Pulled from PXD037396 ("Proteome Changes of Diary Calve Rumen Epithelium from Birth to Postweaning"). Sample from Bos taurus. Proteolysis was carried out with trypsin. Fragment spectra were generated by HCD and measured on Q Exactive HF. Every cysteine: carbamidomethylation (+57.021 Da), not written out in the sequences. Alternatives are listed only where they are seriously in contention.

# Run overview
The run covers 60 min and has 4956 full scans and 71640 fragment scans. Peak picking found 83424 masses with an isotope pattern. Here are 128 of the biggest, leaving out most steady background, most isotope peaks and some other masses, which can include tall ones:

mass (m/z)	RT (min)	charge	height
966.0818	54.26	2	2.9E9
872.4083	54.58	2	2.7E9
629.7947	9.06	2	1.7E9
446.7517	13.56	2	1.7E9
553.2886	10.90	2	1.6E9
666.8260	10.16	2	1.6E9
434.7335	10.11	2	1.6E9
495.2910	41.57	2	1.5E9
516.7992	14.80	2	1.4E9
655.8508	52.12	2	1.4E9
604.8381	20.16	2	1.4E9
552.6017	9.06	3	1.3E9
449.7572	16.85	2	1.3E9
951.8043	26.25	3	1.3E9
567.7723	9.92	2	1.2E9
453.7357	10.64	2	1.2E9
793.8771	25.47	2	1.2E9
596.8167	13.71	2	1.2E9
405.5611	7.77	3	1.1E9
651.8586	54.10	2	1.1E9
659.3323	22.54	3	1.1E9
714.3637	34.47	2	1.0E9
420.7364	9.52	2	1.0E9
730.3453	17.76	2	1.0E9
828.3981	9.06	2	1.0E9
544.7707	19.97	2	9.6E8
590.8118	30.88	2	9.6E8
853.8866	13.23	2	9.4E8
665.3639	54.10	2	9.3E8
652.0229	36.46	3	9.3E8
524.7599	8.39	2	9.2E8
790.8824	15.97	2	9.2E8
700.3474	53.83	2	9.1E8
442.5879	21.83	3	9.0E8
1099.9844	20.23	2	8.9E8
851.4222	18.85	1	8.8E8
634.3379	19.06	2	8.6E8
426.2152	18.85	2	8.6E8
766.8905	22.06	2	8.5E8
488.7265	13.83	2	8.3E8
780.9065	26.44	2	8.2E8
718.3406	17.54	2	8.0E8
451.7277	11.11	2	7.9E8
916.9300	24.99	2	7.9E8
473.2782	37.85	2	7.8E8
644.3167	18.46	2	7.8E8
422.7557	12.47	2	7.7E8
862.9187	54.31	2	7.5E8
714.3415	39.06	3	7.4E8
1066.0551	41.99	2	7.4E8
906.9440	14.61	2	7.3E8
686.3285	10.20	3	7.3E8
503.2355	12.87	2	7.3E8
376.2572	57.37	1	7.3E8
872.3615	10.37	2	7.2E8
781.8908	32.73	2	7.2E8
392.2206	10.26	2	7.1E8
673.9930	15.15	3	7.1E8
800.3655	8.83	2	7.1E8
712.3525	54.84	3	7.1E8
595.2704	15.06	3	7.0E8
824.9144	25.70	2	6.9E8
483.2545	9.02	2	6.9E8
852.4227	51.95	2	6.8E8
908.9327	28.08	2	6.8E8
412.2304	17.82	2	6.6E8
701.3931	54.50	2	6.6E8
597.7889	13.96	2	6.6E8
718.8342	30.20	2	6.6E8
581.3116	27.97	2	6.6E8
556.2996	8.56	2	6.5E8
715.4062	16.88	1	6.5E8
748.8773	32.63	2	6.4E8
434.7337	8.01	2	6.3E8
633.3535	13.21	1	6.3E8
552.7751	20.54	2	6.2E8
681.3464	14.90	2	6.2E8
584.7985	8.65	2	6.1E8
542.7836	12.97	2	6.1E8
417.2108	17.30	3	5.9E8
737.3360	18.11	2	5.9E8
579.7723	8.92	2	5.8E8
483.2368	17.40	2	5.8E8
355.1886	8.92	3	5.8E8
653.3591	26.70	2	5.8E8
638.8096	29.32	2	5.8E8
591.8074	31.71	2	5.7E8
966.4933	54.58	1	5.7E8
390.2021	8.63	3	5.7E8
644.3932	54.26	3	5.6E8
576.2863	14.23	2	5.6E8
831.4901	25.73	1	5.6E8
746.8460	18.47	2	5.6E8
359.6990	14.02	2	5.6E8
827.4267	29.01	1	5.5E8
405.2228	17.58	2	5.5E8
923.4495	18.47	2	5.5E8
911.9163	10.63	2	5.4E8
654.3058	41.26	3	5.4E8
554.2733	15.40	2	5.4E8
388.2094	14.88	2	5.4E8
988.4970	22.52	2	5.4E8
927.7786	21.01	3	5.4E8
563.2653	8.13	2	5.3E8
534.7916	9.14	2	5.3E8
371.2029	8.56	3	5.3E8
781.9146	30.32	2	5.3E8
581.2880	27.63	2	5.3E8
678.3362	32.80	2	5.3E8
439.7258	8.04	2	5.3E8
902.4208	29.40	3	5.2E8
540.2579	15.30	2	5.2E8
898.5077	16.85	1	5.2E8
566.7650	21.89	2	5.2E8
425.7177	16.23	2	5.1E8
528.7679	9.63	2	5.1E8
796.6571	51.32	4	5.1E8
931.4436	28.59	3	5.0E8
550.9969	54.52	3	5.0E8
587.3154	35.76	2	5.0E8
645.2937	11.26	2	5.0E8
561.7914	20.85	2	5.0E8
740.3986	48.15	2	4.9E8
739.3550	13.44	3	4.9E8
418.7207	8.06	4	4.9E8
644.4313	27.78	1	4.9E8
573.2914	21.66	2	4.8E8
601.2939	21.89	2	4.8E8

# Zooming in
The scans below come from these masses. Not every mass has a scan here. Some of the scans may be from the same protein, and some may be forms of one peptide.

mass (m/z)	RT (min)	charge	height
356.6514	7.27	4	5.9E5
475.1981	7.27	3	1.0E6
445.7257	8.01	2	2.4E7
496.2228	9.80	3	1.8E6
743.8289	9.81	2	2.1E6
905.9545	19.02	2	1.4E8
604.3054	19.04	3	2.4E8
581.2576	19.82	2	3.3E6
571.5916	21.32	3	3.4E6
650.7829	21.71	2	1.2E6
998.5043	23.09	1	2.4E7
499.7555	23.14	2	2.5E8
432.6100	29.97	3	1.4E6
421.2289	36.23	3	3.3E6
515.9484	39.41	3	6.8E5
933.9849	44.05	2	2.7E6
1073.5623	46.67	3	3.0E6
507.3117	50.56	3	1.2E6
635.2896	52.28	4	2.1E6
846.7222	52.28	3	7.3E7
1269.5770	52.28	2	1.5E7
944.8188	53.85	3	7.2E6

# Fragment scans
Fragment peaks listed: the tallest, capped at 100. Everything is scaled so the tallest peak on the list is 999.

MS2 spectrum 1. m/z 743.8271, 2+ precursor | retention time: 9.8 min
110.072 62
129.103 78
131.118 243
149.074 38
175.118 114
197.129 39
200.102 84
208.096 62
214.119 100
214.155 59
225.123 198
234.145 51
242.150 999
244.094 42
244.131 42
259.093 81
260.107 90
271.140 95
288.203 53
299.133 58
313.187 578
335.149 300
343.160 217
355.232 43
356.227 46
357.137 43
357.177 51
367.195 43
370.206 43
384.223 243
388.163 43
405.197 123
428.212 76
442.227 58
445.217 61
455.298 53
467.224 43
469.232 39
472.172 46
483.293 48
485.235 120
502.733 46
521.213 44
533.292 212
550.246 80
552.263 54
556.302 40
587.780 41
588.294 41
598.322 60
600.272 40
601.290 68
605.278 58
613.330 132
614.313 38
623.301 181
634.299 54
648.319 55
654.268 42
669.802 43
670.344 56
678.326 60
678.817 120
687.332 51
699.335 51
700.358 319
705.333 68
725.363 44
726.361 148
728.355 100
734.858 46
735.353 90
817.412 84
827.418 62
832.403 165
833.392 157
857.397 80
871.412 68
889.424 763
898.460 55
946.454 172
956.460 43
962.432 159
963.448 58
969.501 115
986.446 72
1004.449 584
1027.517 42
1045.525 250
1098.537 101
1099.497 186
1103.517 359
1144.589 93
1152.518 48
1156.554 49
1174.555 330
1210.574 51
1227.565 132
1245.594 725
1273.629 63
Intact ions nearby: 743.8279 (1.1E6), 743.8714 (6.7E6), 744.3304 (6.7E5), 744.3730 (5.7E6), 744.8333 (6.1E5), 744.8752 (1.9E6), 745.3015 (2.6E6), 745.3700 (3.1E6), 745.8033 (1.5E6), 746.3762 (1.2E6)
Assigned peaks: 110.072 = Imm-H | 175.118 = y1 | 260.107 = b2 | 335.149 = y2 | 388.163 = b3 | 521.213 = y4 | 550.246 = y9++ | 605.278 = y10-H2O++ | 634.299 = y5 | 654.268 = b5 | 669.802 = y11-NH3++ | 687.332 = y6-H2O | 705.333 = y6 | 833.392 = y7 | 962.432 = y8 | 1099.497 = y9 | 1152.518 = b10 | 1227.565 = y10
Possible sequences:
1. MQQHEQALADCR, probability 90%
Protein: E3 ubiquitin-protein ligase CHIP (STUB1, E1B7G3)

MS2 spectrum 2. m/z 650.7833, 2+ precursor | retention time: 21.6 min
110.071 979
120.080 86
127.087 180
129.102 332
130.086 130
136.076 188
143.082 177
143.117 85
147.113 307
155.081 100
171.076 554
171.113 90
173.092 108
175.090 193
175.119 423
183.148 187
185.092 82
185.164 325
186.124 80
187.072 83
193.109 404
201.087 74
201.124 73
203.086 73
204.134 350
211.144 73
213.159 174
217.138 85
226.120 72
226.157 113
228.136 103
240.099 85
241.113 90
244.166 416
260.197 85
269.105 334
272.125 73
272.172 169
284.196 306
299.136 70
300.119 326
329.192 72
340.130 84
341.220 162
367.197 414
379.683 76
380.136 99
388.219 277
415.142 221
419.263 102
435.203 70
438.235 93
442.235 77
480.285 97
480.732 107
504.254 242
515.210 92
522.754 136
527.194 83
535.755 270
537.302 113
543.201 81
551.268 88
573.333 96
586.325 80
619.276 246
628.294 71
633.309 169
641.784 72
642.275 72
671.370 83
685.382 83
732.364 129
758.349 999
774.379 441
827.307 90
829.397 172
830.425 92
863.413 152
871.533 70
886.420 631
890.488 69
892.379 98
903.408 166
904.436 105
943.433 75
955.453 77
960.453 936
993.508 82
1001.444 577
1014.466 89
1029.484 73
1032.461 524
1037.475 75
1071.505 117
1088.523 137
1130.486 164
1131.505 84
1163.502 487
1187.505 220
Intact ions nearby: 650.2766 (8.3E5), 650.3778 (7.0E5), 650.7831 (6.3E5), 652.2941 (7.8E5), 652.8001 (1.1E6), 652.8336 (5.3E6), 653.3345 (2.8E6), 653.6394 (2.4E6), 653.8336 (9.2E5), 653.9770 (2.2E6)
Assigned peaks: 110.071 = Imm-H | 175.119 = y1 | 241.113 = a2 | 269.105 = b2 | 380.136 = b3-H2O | 435.203 = y3 | 527.194 = b4 | 641.784 = precursor-H2O++ | 642.275 = precursor-NH3++ | 774.379 = y6 | 1032.461 = y8 | 1163.502 = y9
Possible sequences:
1. HMEEPLEMER, probability 99%
Protein: Cytoglobin (CYGB, E1BMU2)
Further peaks fit a co-eluting peptide: IVQPMIDQSNR, charge 2, m/z 650.84; its peaks: 213.159 = b2 | 341.220 = b3 | 504.254 = y4 | 619.276 = y5 | 732.364 = y6 | 960.453 = y8

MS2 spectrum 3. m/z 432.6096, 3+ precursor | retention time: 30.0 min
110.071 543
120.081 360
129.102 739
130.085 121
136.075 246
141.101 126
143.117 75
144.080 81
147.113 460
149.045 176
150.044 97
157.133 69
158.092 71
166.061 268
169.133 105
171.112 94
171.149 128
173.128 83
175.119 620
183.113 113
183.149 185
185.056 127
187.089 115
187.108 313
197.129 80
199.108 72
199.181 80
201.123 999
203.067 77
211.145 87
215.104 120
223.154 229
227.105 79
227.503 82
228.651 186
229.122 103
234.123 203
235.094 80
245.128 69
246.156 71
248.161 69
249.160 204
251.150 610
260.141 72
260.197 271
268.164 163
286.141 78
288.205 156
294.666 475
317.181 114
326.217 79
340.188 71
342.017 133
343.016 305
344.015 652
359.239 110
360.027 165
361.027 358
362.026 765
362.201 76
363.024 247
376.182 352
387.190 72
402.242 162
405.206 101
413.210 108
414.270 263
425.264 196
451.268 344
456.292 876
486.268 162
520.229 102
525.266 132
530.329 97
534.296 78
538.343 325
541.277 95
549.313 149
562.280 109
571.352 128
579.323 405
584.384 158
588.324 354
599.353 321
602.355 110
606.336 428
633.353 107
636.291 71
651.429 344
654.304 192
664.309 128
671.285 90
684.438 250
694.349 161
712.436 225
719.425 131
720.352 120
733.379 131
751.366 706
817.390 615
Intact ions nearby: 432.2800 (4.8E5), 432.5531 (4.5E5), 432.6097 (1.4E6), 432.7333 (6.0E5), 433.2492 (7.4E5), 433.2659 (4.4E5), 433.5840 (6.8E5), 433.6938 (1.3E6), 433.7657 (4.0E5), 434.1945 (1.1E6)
Assigned peaks: 158.092 = y1-NH3 | 175.119 = y1 | 228.651 = y4++ | 246.156 = y2 | 359.239 = y3 | 456.292 = y4 | 486.268 = b4 | 571.352 = a5 | 584.384 = y5 | 599.353 = b5 | 684.438 = a6 | 712.436 = b6
Possible sequences:
1. RLESLLKPLAR, probability 90%
Protein: FYVE and coiled-coil domain autophagy adaptor 1 (FYCO1, A0AAA9SH98)

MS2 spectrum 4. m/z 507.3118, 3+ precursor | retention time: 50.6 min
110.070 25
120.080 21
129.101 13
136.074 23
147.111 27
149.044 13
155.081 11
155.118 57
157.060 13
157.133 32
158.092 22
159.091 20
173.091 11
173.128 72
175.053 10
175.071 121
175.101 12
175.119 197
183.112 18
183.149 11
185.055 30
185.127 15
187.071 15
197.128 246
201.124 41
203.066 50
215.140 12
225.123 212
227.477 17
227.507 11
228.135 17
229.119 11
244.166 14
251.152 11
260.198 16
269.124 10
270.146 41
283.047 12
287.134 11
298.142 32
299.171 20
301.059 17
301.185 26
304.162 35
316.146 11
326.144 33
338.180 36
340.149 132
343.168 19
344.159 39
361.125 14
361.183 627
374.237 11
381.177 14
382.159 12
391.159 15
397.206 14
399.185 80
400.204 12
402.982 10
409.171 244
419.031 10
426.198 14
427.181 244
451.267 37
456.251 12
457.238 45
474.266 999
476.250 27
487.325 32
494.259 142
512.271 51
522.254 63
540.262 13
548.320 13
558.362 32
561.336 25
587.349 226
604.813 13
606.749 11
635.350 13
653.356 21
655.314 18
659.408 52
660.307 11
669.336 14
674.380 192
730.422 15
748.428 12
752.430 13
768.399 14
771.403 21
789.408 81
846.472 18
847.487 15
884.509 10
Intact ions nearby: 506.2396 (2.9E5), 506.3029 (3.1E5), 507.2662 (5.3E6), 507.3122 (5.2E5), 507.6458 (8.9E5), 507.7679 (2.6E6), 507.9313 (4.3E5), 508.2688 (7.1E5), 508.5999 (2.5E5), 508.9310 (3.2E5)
Assigned peaks: 110.070 = Imm-H | 129.101 = y1-H2O | 147.111 = y1 | 173.128 = a2 | 183.112 = b2-H2O | 201.124 = b2 | 244.166 = y4++ | 260.198 = y2 | 338.180 = b3 | 374.237 = y3 | 451.267 = b4 | 487.325 = y4 | 548.320 = b5 | 558.362 = y5 | 659.408 = y6 | 730.422 = b7-H2O | 748.428 = b7
Possible sequences:
1. LSHLPLSLTALNLK, probability 90%
Protein: Leucine-rich repeat-containing protein 1 (LRRC1, A0A3Q1LTV0)

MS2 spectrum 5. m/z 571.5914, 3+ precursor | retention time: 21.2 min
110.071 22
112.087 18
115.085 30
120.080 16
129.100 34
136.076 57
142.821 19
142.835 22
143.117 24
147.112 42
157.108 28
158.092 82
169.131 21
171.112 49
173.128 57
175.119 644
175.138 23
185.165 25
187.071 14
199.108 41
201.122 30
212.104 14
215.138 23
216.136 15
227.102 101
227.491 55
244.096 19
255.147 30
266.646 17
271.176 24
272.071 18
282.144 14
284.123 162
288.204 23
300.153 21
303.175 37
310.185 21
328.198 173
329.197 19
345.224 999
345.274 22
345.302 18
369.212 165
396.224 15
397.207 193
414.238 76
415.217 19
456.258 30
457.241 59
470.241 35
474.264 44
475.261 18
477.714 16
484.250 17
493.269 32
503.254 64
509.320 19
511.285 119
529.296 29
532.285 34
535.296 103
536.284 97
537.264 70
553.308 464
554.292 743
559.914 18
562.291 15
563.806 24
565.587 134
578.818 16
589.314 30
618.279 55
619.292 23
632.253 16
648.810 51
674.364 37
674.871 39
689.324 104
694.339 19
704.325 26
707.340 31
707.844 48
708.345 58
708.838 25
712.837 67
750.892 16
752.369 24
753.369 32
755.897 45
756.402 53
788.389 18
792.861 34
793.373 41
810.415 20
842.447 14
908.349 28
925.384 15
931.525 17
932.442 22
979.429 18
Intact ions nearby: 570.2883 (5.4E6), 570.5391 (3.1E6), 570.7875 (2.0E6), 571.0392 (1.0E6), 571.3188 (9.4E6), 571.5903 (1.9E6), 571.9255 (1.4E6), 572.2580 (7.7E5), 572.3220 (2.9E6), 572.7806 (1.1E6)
Assigned peaks: no assignments
Possible sequences: unknown

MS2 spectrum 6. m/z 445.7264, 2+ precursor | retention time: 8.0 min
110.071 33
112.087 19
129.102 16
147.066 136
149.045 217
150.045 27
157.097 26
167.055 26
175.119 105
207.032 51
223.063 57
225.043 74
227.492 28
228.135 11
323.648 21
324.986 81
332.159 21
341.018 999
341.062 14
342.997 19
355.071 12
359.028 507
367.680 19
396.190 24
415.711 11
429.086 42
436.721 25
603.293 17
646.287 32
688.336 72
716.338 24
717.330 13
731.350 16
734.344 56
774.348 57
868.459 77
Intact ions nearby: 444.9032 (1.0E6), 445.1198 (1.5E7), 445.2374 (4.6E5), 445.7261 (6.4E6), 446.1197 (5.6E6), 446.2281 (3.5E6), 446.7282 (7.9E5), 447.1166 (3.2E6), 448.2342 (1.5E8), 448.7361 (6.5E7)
Assigned peaks: no assignments
Possible sequences: none found

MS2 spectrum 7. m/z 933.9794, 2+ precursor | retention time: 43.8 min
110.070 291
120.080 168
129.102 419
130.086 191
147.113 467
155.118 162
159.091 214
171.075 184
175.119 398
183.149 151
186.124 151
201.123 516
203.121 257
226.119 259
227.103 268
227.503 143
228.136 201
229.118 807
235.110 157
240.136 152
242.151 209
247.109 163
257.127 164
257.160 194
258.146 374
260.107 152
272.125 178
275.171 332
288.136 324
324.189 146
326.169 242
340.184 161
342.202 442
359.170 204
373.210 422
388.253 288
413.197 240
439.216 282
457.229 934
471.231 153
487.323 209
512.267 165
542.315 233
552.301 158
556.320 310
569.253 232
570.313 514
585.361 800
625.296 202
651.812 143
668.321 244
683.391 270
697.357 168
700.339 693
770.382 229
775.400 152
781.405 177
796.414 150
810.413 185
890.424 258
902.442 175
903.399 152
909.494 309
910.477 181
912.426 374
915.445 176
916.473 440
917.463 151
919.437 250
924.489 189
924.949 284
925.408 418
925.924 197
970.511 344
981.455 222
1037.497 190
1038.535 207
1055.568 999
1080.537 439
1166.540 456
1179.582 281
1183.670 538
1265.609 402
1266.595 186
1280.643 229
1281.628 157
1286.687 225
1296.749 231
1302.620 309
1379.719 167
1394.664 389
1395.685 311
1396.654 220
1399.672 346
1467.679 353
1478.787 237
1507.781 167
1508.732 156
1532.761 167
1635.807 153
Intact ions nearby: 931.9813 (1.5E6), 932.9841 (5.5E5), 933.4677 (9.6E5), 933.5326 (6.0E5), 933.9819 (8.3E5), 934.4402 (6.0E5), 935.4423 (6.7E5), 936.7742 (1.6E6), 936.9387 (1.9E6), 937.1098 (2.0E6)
Assigned peaks: 110.070 = Imm-H | 129.102 = y1-H2O | 130.086 = y1-NH3 | 147.113 = y1 | 203.121 = a2 | 258.146 = y2-H2O | 288.136 = b3 | 359.170 = b4 | 373.210 = y3 | 625.296 = y5 | 781.405 = y14-NH3++ | 924.949 = precursor-NH3++ | 981.455 = y8 | 1080.537 = y9 | 1179.582 = y10 | 1280.643 = y11 | 1394.664 = y12 | 1507.781 = y13 | 1635.807 = y15
Possible sequences:
1. VMGALNTVVENLHDPEK with an M+1 precursor, probability 99%
Protein: Cytoglobin (CYGB, E1BMU2)

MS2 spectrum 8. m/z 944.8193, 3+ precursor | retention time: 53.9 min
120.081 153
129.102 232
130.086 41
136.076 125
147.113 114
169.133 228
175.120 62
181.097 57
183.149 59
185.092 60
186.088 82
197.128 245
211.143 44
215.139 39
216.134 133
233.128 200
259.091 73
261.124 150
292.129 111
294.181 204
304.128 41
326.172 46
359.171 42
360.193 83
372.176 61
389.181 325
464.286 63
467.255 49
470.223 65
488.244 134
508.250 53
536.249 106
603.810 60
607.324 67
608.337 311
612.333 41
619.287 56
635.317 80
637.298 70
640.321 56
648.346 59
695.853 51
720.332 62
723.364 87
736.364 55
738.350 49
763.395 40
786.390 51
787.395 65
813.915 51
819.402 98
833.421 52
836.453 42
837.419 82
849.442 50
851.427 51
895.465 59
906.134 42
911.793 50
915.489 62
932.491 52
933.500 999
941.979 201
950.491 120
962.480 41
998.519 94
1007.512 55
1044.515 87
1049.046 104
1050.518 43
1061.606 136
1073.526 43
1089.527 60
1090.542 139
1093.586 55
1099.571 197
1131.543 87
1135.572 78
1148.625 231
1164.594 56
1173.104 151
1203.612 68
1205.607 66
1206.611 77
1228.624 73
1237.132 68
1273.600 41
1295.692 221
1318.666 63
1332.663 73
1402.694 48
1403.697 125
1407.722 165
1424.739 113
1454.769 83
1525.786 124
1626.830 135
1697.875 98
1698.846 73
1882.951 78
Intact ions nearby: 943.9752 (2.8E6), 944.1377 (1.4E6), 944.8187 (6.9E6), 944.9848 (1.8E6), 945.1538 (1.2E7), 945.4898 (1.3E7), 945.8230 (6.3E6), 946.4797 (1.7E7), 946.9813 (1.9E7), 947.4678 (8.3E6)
Assigned peaks: 120.081 = Imm-F | 129.102 = y1-H2O | 130.086 = y1-NH3 | 136.076 = Imm-Y | 147.113 = y1 | 169.133 = a2 | 183.149 = int. PL-CO | 186.088 = int. GQ | 197.128 = b2 | 211.143 = int. PL | 215.139 = int. TL | 216.134 = int. SK | 233.128 = int. PY-CO | 261.124 = int. PY | 292.129 = int. YQ | 294.181 = y2 | 326.172 = int. PLD | 360.193 = b3 | 389.181 = int. PYQ | 464.286 = y4 | 467.255 = y9++ | 470.223 = int. PLDGS | 488.244 = b4 | 536.249 = int. PYQF | 607.324 = a5 | 608.337 = y6 | 635.317 = b5 | 637.298 = int. PYQFT | 648.346 = y12++ | 723.364 = y7 | 736.364 = b6 | 763.395 = y14++ | 813.915 = y15++ | 819.402 = b7-H2O | 836.453 = y8 | 837.419 = b7 | 849.442 = y16++ | 911.793 = y25+++ | 915.489 = y9-H2O | 932.491 = b8-H2O | 933.500 = y9 | 941.979 = y18++ | 950.491 = b8 | 998.519 = y19++ | 1007.512 = b9 | 1049.046 = y20++ | 1061.606 = y10 | 1099.571 = y21++ | 1135.572 = b10 | 1148.625 = y11 | 1164.594 = y22-NH3++ | 1173.104 = y22++ | 1206.611 = b11 | 1228.624 = y23-NH3++ | 1237.132 = y23++ | 1295.692 = y12 | 1318.666 = y24++ | 1407.722 = y13-NH3 | 1424.739 = y13 | 1525.786 = y14 | 1626.830 = y15 | 1697.875 = y16 | 1882.951 = y18
Possible sequences:
1. VPYQFTTLGQATTEFSKPLDGSGLFK, probability 98%
Protein: Tripartite motif-containing protein 29 (TRIM29, A0A3Q1MGC2)

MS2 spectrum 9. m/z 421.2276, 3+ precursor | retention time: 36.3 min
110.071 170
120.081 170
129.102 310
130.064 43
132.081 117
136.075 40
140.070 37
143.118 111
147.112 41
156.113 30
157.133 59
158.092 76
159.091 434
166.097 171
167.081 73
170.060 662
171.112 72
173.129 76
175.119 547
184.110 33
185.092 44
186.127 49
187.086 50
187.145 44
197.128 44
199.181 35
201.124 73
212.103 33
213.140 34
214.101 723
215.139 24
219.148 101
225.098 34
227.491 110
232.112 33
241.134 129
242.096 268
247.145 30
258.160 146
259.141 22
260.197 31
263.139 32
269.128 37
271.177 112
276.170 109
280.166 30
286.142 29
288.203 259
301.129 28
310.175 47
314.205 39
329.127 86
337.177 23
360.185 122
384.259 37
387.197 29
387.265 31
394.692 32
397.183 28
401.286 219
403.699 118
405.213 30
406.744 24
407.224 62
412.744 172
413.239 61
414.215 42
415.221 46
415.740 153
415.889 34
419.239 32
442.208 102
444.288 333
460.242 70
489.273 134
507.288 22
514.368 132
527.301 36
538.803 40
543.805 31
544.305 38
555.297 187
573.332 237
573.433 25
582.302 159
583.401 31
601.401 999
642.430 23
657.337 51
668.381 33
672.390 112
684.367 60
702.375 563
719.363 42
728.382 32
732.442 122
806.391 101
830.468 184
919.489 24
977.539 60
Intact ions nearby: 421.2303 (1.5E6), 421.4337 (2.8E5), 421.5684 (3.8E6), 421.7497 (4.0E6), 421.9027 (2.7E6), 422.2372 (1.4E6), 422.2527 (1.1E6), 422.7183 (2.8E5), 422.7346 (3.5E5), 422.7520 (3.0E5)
Assigned peaks: 110.071 = Imm-H | 120.081 = Imm-F | 136.075 = Imm-Y | 212.103 = b2-H2O | 263.139 = y2 | 360.185 = y5++ | 394.692 = y6-H2O++ | 403.699 = y6++ | 415.221 = precursor-H2O+++ | 419.239 = y3 | 460.242 = y7++ | 582.302 = y4 | 719.363 = y5 | 806.391 = y6
Possible sequences:
1. QTLLSHYRPF, probability 90%
Protein: Tripartite motif-containing protein 29 (TRIM29, A0A3Q1MGC2)

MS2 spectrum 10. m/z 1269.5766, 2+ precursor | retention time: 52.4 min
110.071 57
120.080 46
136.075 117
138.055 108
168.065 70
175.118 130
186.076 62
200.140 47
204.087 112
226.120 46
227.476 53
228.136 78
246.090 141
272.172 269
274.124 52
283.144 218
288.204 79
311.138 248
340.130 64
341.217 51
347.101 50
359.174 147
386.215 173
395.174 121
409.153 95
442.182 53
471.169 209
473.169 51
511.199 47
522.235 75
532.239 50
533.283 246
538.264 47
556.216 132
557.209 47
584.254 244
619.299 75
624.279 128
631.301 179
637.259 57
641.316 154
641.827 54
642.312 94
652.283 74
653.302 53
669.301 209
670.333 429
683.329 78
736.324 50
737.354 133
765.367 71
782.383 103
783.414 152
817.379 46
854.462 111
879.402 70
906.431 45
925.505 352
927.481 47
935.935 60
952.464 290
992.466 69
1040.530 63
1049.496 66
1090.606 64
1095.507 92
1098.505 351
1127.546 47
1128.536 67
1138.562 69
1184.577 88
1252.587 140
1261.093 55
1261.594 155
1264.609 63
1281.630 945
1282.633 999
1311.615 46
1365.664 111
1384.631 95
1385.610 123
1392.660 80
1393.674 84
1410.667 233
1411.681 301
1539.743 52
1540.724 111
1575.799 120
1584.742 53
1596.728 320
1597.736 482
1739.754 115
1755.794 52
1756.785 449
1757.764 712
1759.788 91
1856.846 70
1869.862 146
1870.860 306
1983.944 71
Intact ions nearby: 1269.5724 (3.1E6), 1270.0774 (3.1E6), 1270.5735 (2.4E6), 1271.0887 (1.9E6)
Assigned peaks: 110.071 = Imm-H | 120.080 = Imm-F | 136.075 = Imm-Y | 175.118 = y1 | 246.090 = int. MN | 272.172 = y2 | 283.144 = a2 | 311.138 = b2 | 341.217 = int. NLL | 347.101 = int. CGE | 359.174 = int. MNL | 386.215 = y3 | 409.153 = int. YMN | 442.182 = b3 | 522.235 = int. YMNL | 533.283 = y4 | 556.216 = b4 | 641.316 = y12++ | 652.283 = b5-NH3 | 669.301 = b5 | 670.333 = y5 | 765.367 = b6-NH3 | 782.383 = b6 | 783.414 = y6 | 854.462 = y7 | 925.505 = y8 | 1040.530 = y9 | 1127.546 = y10 | 1184.577 = y11 | 1264.609 = y12-NH3 | 1281.630 = y12 | 1282.633 = y12 isotope | 1392.660 = y13-H2O | 1393.674 = y13-NH3 | 1410.667 = y13 | 1411.681 = y13 isotope | 1539.743 = y14 | 1596.728 = y15 | 1597.736 = y15 isotope | 1739.754 = y16-NH3 | 1756.785 = y16 | 1869.862 = y17 | 1870.860 = y17 isotope
Possible sequences:
1. FYMNLLCGEEPGSDAALHFNPR, probability 99%
Protein: a variant or close relative of Galectin (LGALS7, A0A3Q1MTP5)

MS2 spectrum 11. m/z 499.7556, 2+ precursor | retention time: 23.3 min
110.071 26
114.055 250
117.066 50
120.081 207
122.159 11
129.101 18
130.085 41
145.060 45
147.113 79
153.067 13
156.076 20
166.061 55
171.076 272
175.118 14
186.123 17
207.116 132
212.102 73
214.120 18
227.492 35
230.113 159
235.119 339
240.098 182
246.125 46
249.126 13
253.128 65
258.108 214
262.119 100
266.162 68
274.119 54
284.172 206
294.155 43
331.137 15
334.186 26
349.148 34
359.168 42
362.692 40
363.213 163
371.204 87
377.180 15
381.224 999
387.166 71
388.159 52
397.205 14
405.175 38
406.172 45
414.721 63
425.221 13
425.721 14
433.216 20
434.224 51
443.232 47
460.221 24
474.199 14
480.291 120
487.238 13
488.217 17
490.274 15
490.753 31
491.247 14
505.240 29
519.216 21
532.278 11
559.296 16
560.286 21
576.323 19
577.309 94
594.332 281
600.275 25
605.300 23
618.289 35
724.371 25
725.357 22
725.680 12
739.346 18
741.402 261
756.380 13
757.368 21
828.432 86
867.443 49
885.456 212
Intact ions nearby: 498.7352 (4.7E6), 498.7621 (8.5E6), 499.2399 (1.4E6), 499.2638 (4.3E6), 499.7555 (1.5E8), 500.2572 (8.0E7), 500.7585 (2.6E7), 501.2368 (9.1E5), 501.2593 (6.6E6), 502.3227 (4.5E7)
Assigned peaks: 110.071 = Imm-H | 114.055 = b1 | 117.066 = int. GS-CO | 120.081 = Imm-F | 129.101 = y1-H2O | 130.085 = y1-NH3 | 145.060 = int. GS | 147.113 = y1 | 153.067 = b2-H2O | 171.076 = b2 | 186.123 = int. NV-CO | 214.120 = int. NV | 230.113 = a3 | 235.119 = int. PH | 240.098 = b3-H2O | 258.108 = b3 | 262.119 = int. FN | 266.162 = y2-H2O | 284.172 = y2 | 331.137 = int. SFN-H2O | 334.186 = int. VPH | 349.148 = int. SFN | 362.692 = y6-NH3++ | 363.213 = y3-H2O | 371.204 = y6++ | 377.180 = a4 | 381.224 = y3 | 387.166 = b4-H2O | 405.175 = b4 | 406.172 = int. GSFN | 414.721 = y7++ | 434.224 = y8-H2O++ | 443.232 = y8++ | 480.291 = y4 | 490.753 = precursor-H2O++ | 491.247 = precursor-NH3++ | 519.216 = b5 | 577.309 = y5-NH3 | 594.332 = y5 | 600.275 = b6-H2O | 618.289 = b6 | 724.371 = y6-NH3 | 741.402 = y6 | 828.432 = y7 | 867.443 = y8-H2O | 885.456 = y8
Possible sequences:
1. [+42.0106]-AGSFNVPHK, probability 99%
Protein: Galectin (LGALS7, A0A3Q1MTP5)

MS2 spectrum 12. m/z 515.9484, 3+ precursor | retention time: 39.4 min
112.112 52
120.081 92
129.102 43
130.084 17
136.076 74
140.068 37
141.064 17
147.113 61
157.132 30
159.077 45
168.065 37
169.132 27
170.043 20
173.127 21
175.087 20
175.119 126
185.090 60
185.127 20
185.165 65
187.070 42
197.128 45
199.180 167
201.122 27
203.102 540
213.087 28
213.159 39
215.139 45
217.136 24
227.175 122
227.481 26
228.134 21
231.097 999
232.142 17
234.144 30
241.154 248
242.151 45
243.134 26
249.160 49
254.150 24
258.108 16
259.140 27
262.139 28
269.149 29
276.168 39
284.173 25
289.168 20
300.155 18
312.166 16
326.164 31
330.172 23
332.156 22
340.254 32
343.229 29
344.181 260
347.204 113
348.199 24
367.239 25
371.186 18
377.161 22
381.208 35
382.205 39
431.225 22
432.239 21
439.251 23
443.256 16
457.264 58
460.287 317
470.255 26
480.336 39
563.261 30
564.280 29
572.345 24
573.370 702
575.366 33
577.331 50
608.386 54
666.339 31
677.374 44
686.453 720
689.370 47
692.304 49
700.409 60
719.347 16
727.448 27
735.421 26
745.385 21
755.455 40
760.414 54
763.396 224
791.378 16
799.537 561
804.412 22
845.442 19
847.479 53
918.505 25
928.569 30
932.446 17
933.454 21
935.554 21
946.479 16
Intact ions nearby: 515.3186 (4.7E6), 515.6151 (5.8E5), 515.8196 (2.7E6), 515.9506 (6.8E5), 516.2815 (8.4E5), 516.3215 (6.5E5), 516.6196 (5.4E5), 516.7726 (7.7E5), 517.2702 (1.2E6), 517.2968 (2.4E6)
Assigned peaks: 120.081 = Imm-F | 129.102 = y1-H2O | 130.084 = y1-NH3 | 147.113 = y1 | 175.119 = b3-H2O++ | 262.139 = y2 | 367.239 = b3 | 377.161 = y3 | 480.336 = b4 | 563.261 = y5 | 608.386 = b5 | 692.304 = y6 | 755.455 = b6 | 791.378 = y7
Possible sequences:
1. RPIIQFVESVDDK, probability 90%
Protein: Tripartite motif-containing protein 29 (TRIM29, A0A3Q1MGC2)
Further peaks fit a co-eluting peptide: TEIIILATR, charge 2, m/z 515.32; its peaks: 231.097 = b2 | 276.168 = y2 | 344.181 = b3 | 347.204 = y3 | 457.264 = b4 | 460.287 = y4 | 573.370 = y5 | 686.453 = y6 | 799.537 = y7

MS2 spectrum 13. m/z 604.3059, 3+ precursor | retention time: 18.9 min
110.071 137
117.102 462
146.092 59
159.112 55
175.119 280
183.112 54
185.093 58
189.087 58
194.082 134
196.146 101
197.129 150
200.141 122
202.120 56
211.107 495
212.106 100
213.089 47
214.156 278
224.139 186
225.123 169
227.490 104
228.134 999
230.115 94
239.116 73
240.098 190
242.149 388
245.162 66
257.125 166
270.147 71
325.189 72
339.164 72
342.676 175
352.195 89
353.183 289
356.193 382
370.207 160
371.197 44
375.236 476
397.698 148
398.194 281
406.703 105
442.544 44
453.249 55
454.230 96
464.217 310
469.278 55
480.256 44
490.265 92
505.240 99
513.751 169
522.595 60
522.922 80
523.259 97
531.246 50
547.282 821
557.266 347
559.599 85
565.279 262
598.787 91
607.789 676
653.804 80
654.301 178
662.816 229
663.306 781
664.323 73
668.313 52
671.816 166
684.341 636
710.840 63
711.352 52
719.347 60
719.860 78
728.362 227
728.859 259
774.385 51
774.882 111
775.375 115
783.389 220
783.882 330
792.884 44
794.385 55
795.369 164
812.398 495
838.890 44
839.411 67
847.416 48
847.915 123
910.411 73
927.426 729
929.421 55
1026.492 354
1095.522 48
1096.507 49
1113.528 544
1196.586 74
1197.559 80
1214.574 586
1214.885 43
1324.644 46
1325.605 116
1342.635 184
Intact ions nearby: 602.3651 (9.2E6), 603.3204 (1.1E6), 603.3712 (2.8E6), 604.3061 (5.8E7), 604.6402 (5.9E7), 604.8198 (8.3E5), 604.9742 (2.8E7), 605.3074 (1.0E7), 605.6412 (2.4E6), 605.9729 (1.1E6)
Assigned peaks: 110.071 = Imm-H | 175.119 = y1 | 189.087 = int. TS | 200.141 = a2 | 202.120 = int. QT-CO | 211.107 = b2-NH3 | 214.156 = int. QL-CO | 228.134 = b2 | 230.115 = int. QT | 242.149 = int. QL | 257.125 = int. QQ | 339.164 = b3-NH3 | 342.676 = y6++ | 356.193 = b3 | 370.207 = int. QQL | 375.236 = y3 | 397.698 = y7-H2O++ | 398.194 = y7-NH3++ | 406.703 = y7++ | 464.217 = y8++ | 469.278 = b4 | 490.265 = y4 | 505.240 = y9-NH3++ | 513.751 = y9++ | 547.282 = y5 | 557.266 = y10++ | 598.787 = y11-H2O++ | 607.789 = y11++ | 662.816 = y12-H2O++ | 663.306 = y12-NH3++ | 671.816 = y12++ | 684.341 = y6 | 728.362 = y13++ | 728.859 = y13++ isotope | 783.389 = y14-H2O++ | 783.882 = y14-NH3++ | 794.385 = y7-H2O | 795.369 = y7-NH3 | 812.398 = y7 | 847.416 = y15-H2O++ | 847.915 = y15-NH3++ | 927.426 = y8 | 1026.492 = y9 | 1095.522 = y10-H2O | 1096.507 = y10-NH3 | 1113.528 = y10 | 1197.559 = y11-NH3 | 1214.574 = y11 | 1325.605 = y12-NH3 | 1342.635 = y12
Possible sequences:
1. VQQLQTSVDQHGDSLR, probability 99%
Protein: KRT4 protein (KRT4, A4IFP2)

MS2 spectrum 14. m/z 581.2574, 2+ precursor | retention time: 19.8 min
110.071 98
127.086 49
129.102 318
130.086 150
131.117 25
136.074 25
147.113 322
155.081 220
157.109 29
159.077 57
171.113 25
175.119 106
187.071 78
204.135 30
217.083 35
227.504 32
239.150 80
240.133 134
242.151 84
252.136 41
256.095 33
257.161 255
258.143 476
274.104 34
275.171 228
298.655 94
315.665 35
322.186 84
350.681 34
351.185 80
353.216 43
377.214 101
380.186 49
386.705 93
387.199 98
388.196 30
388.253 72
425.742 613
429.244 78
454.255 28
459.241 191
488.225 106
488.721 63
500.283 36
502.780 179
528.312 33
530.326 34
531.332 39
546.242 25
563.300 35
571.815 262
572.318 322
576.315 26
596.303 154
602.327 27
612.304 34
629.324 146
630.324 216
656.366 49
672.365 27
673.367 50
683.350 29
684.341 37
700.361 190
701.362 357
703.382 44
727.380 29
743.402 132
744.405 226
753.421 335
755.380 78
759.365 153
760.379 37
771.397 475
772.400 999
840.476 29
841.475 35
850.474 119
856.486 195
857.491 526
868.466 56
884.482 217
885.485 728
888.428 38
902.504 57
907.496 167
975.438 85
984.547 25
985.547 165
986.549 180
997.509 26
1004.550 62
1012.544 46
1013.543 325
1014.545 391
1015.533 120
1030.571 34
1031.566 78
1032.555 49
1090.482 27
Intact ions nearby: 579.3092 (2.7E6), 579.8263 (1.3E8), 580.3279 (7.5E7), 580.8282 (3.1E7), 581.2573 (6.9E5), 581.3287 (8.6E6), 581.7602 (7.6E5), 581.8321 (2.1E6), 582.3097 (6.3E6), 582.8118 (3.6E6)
Assigned peaks: 110.071 = Imm-H | 136.074 = Imm-Y | 157.109 = y1-H2O | 159.077 = a2 | 175.119 = y1 | 187.071 = b2 | 256.095 = b3-H2O | 274.104 = b3 | 298.655 = y4++ | 322.186 = y2 | 380.186 = y5++ | 459.241 = y3 | 488.225 = y7++ | 596.303 = y4 | 759.365 = y5 | 975.438 = y7
Possible sequences:
1. ADSEYHHFR, probability 90%
Protein: Galectin (LGALS7, A0A3Q1MTP5)

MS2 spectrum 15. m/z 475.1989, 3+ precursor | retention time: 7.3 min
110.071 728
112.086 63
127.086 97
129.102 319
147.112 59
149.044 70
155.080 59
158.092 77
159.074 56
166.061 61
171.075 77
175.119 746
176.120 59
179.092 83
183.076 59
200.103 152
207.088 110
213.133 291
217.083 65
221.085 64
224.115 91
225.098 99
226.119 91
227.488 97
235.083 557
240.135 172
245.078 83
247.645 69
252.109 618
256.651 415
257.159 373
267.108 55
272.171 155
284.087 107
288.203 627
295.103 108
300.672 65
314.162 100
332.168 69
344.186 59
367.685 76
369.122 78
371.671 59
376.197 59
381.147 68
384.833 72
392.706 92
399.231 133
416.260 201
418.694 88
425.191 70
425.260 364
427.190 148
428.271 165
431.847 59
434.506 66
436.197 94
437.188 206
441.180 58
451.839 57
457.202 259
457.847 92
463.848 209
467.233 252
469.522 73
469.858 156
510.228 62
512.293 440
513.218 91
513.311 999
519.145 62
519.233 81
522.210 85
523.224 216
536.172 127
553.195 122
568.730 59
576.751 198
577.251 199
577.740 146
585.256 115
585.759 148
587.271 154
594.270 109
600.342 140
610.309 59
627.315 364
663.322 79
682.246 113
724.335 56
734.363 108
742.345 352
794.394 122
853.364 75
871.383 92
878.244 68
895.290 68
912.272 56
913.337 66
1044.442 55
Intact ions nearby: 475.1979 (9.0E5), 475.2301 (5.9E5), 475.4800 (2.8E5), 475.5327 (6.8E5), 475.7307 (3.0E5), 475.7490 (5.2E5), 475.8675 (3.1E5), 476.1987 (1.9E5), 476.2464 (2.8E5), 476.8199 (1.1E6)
Assigned peaks: 110.071 = Imm-H | 112.086 = Imm-R-NH3 | 158.092 = y1-NH3 | 175.119 = y1 | 176.120 = y1 isotope | 207.088 = int. SH-H2O | 213.133 = y3++ | 224.115 = a2 | 225.098 = int. SH | 235.083 = b2-NH3 | 247.645 = y4-H2O++ | 252.109 = b2 | 256.651 = y4++ | 267.108 = int. HE | 288.203 = y2 | 314.162 = y5++ | 371.671 = y6++ | 381.147 = b3 | 425.260 = y3 | 427.190 = y7-H2O++ | 436.197 = y7++ | 469.522 = precursor-NH3+++ | 512.293 = y4 | 513.218 = y9-H2O++ | 536.172 = b5-NH3 | 553.195 = b5 | 577.740 = y10-H2O++ | 627.315 = y5 | 682.246 = b6 | 724.335 = y6-H2O | 742.345 = y6 | 853.364 = y7-H2O | 871.383 = y7
Possible sequences:
1. NHEGDEDDSHIR, probability 99%
Protein: E3 ubiquitin-protein ligase CHIP (STUB1, E1B7G3)

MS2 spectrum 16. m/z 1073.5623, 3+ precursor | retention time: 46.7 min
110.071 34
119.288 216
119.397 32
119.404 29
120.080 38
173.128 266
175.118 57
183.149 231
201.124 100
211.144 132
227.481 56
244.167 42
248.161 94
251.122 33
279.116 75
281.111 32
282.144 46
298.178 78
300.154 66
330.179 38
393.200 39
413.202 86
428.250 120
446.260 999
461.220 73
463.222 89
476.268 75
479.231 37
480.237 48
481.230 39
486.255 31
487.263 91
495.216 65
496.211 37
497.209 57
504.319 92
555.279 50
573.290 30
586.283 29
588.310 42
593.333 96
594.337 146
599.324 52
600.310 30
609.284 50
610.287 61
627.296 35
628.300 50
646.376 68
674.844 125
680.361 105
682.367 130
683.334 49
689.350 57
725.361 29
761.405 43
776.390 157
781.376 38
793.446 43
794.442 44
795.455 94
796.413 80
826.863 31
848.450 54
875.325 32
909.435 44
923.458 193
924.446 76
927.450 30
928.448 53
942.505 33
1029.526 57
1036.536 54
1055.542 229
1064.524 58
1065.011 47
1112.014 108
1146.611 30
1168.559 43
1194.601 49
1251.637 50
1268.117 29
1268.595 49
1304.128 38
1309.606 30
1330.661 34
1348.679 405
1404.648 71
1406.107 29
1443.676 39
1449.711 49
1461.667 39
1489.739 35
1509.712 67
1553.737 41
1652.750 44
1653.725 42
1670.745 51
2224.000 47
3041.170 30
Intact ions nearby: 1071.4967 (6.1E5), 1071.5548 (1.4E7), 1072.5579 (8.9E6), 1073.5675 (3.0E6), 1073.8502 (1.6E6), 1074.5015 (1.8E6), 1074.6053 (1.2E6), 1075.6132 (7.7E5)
Assigned peaks: 120.080 = b2-NH3++ | 175.118 = y1 | 487.263 = y5 | 588.310 = y6 | 674.844 = y14++ | 689.350 = y7 | 725.361 = y15++ | 776.390 = y8 | 793.446 = b8-NH3 | 923.458 = y9 | 1036.536 = y10 | 1194.601 = y12 | 1251.637 = y13 | 1330.661 = y14-H2O | 1348.679 = y14 | 1449.711 = y15
Possible sequences:
1. RVVLADGVQLPPGDYSTTPGGTLFSTTPGGTR with an M+1 precursor, probability 85%
2. other, probability 15%
Protein: Eukaryotic translation initiation factor 4E-binding protein 1 (EIF4EBP1, Q0P5A7)

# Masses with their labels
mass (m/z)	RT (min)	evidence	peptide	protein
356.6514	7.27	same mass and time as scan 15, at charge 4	NHEGDEDDSHIR	STUB1
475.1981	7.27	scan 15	NHEGDEDDSHIR	STUB1
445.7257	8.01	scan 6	not assigned	-
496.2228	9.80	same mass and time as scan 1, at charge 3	MQQHEQALADCR	STUB1
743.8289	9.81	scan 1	MQQHEQALADCR	STUB1
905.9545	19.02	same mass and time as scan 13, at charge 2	VQQLQTSVDQHGDSLR	KRT4
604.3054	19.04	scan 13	VQQLQTSVDQHGDSLR	KRT4
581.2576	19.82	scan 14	ADSEYHHFR	LGALS7
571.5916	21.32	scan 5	not assigned	-
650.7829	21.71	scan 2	HMEEPLEMER	CYGB
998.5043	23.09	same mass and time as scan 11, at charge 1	[+42.0106]-AGSFNVPHK	LGALS7
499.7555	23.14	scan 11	[+42.0106]-AGSFNVPHK	LGALS7
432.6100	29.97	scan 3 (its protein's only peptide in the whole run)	RLESLLKPLAR	FYCO1 (rests on one peptide)
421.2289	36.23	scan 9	QTLLSHYRPF	TRIM29
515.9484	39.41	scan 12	RPIIQFVESVDDK	TRIM29
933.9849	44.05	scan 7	VMGALNTVVENLHDPEK with an M+1 precursor	CYGB
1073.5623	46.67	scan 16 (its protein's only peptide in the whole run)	RVVLADGVQLPPGDYSTTPGGTLFSTTPGGTR with an M+1 precursor	EIF4EBP1 (rests on one peptide)
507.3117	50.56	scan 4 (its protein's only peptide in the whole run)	LSHLPLSLTALNLK	LRRC1 (rests on one peptide)
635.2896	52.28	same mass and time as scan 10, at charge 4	FYMNLLCGEEPGSDAALHFNPR	a variant or close relative of LGALS7
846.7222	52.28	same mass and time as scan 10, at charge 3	FYMNLLCGEEPGSDAALHFNPR	a variant or close relative of LGALS7
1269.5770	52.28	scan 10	FYMNLLCGEEPGSDAALHFNPR	a variant or close relative of LGALS7
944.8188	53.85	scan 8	VPYQFTTLGQATTEFSKPLDGSGLFK	TRIM29

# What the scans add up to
- Scans 1 and 15: 2 peptides of E3 ubiquitin-protein ligase CHIP (STUB1, E1B7G3). These scans cover residues 362-373 and 472-483 of its 592 residues.
- Scans 2 and 7: 2 peptides of Cytoglobin (CYGB, E1BMU2). These scans cover residues 65-74 and 85-101 of its 190 residues.
- Scans 8, 9 and 12: 3 peptides of Tripartite motif-containing protein 29 (TRIM29, A0A3Q1MGC2). These scans cover residues 77-89, 543-568 and 594-603 of its 617 residues.
- Scans 10, 11 and 14: 3 peptides of Galectin (LGALS7, A0A3Q1MTP5) or of its close relatives.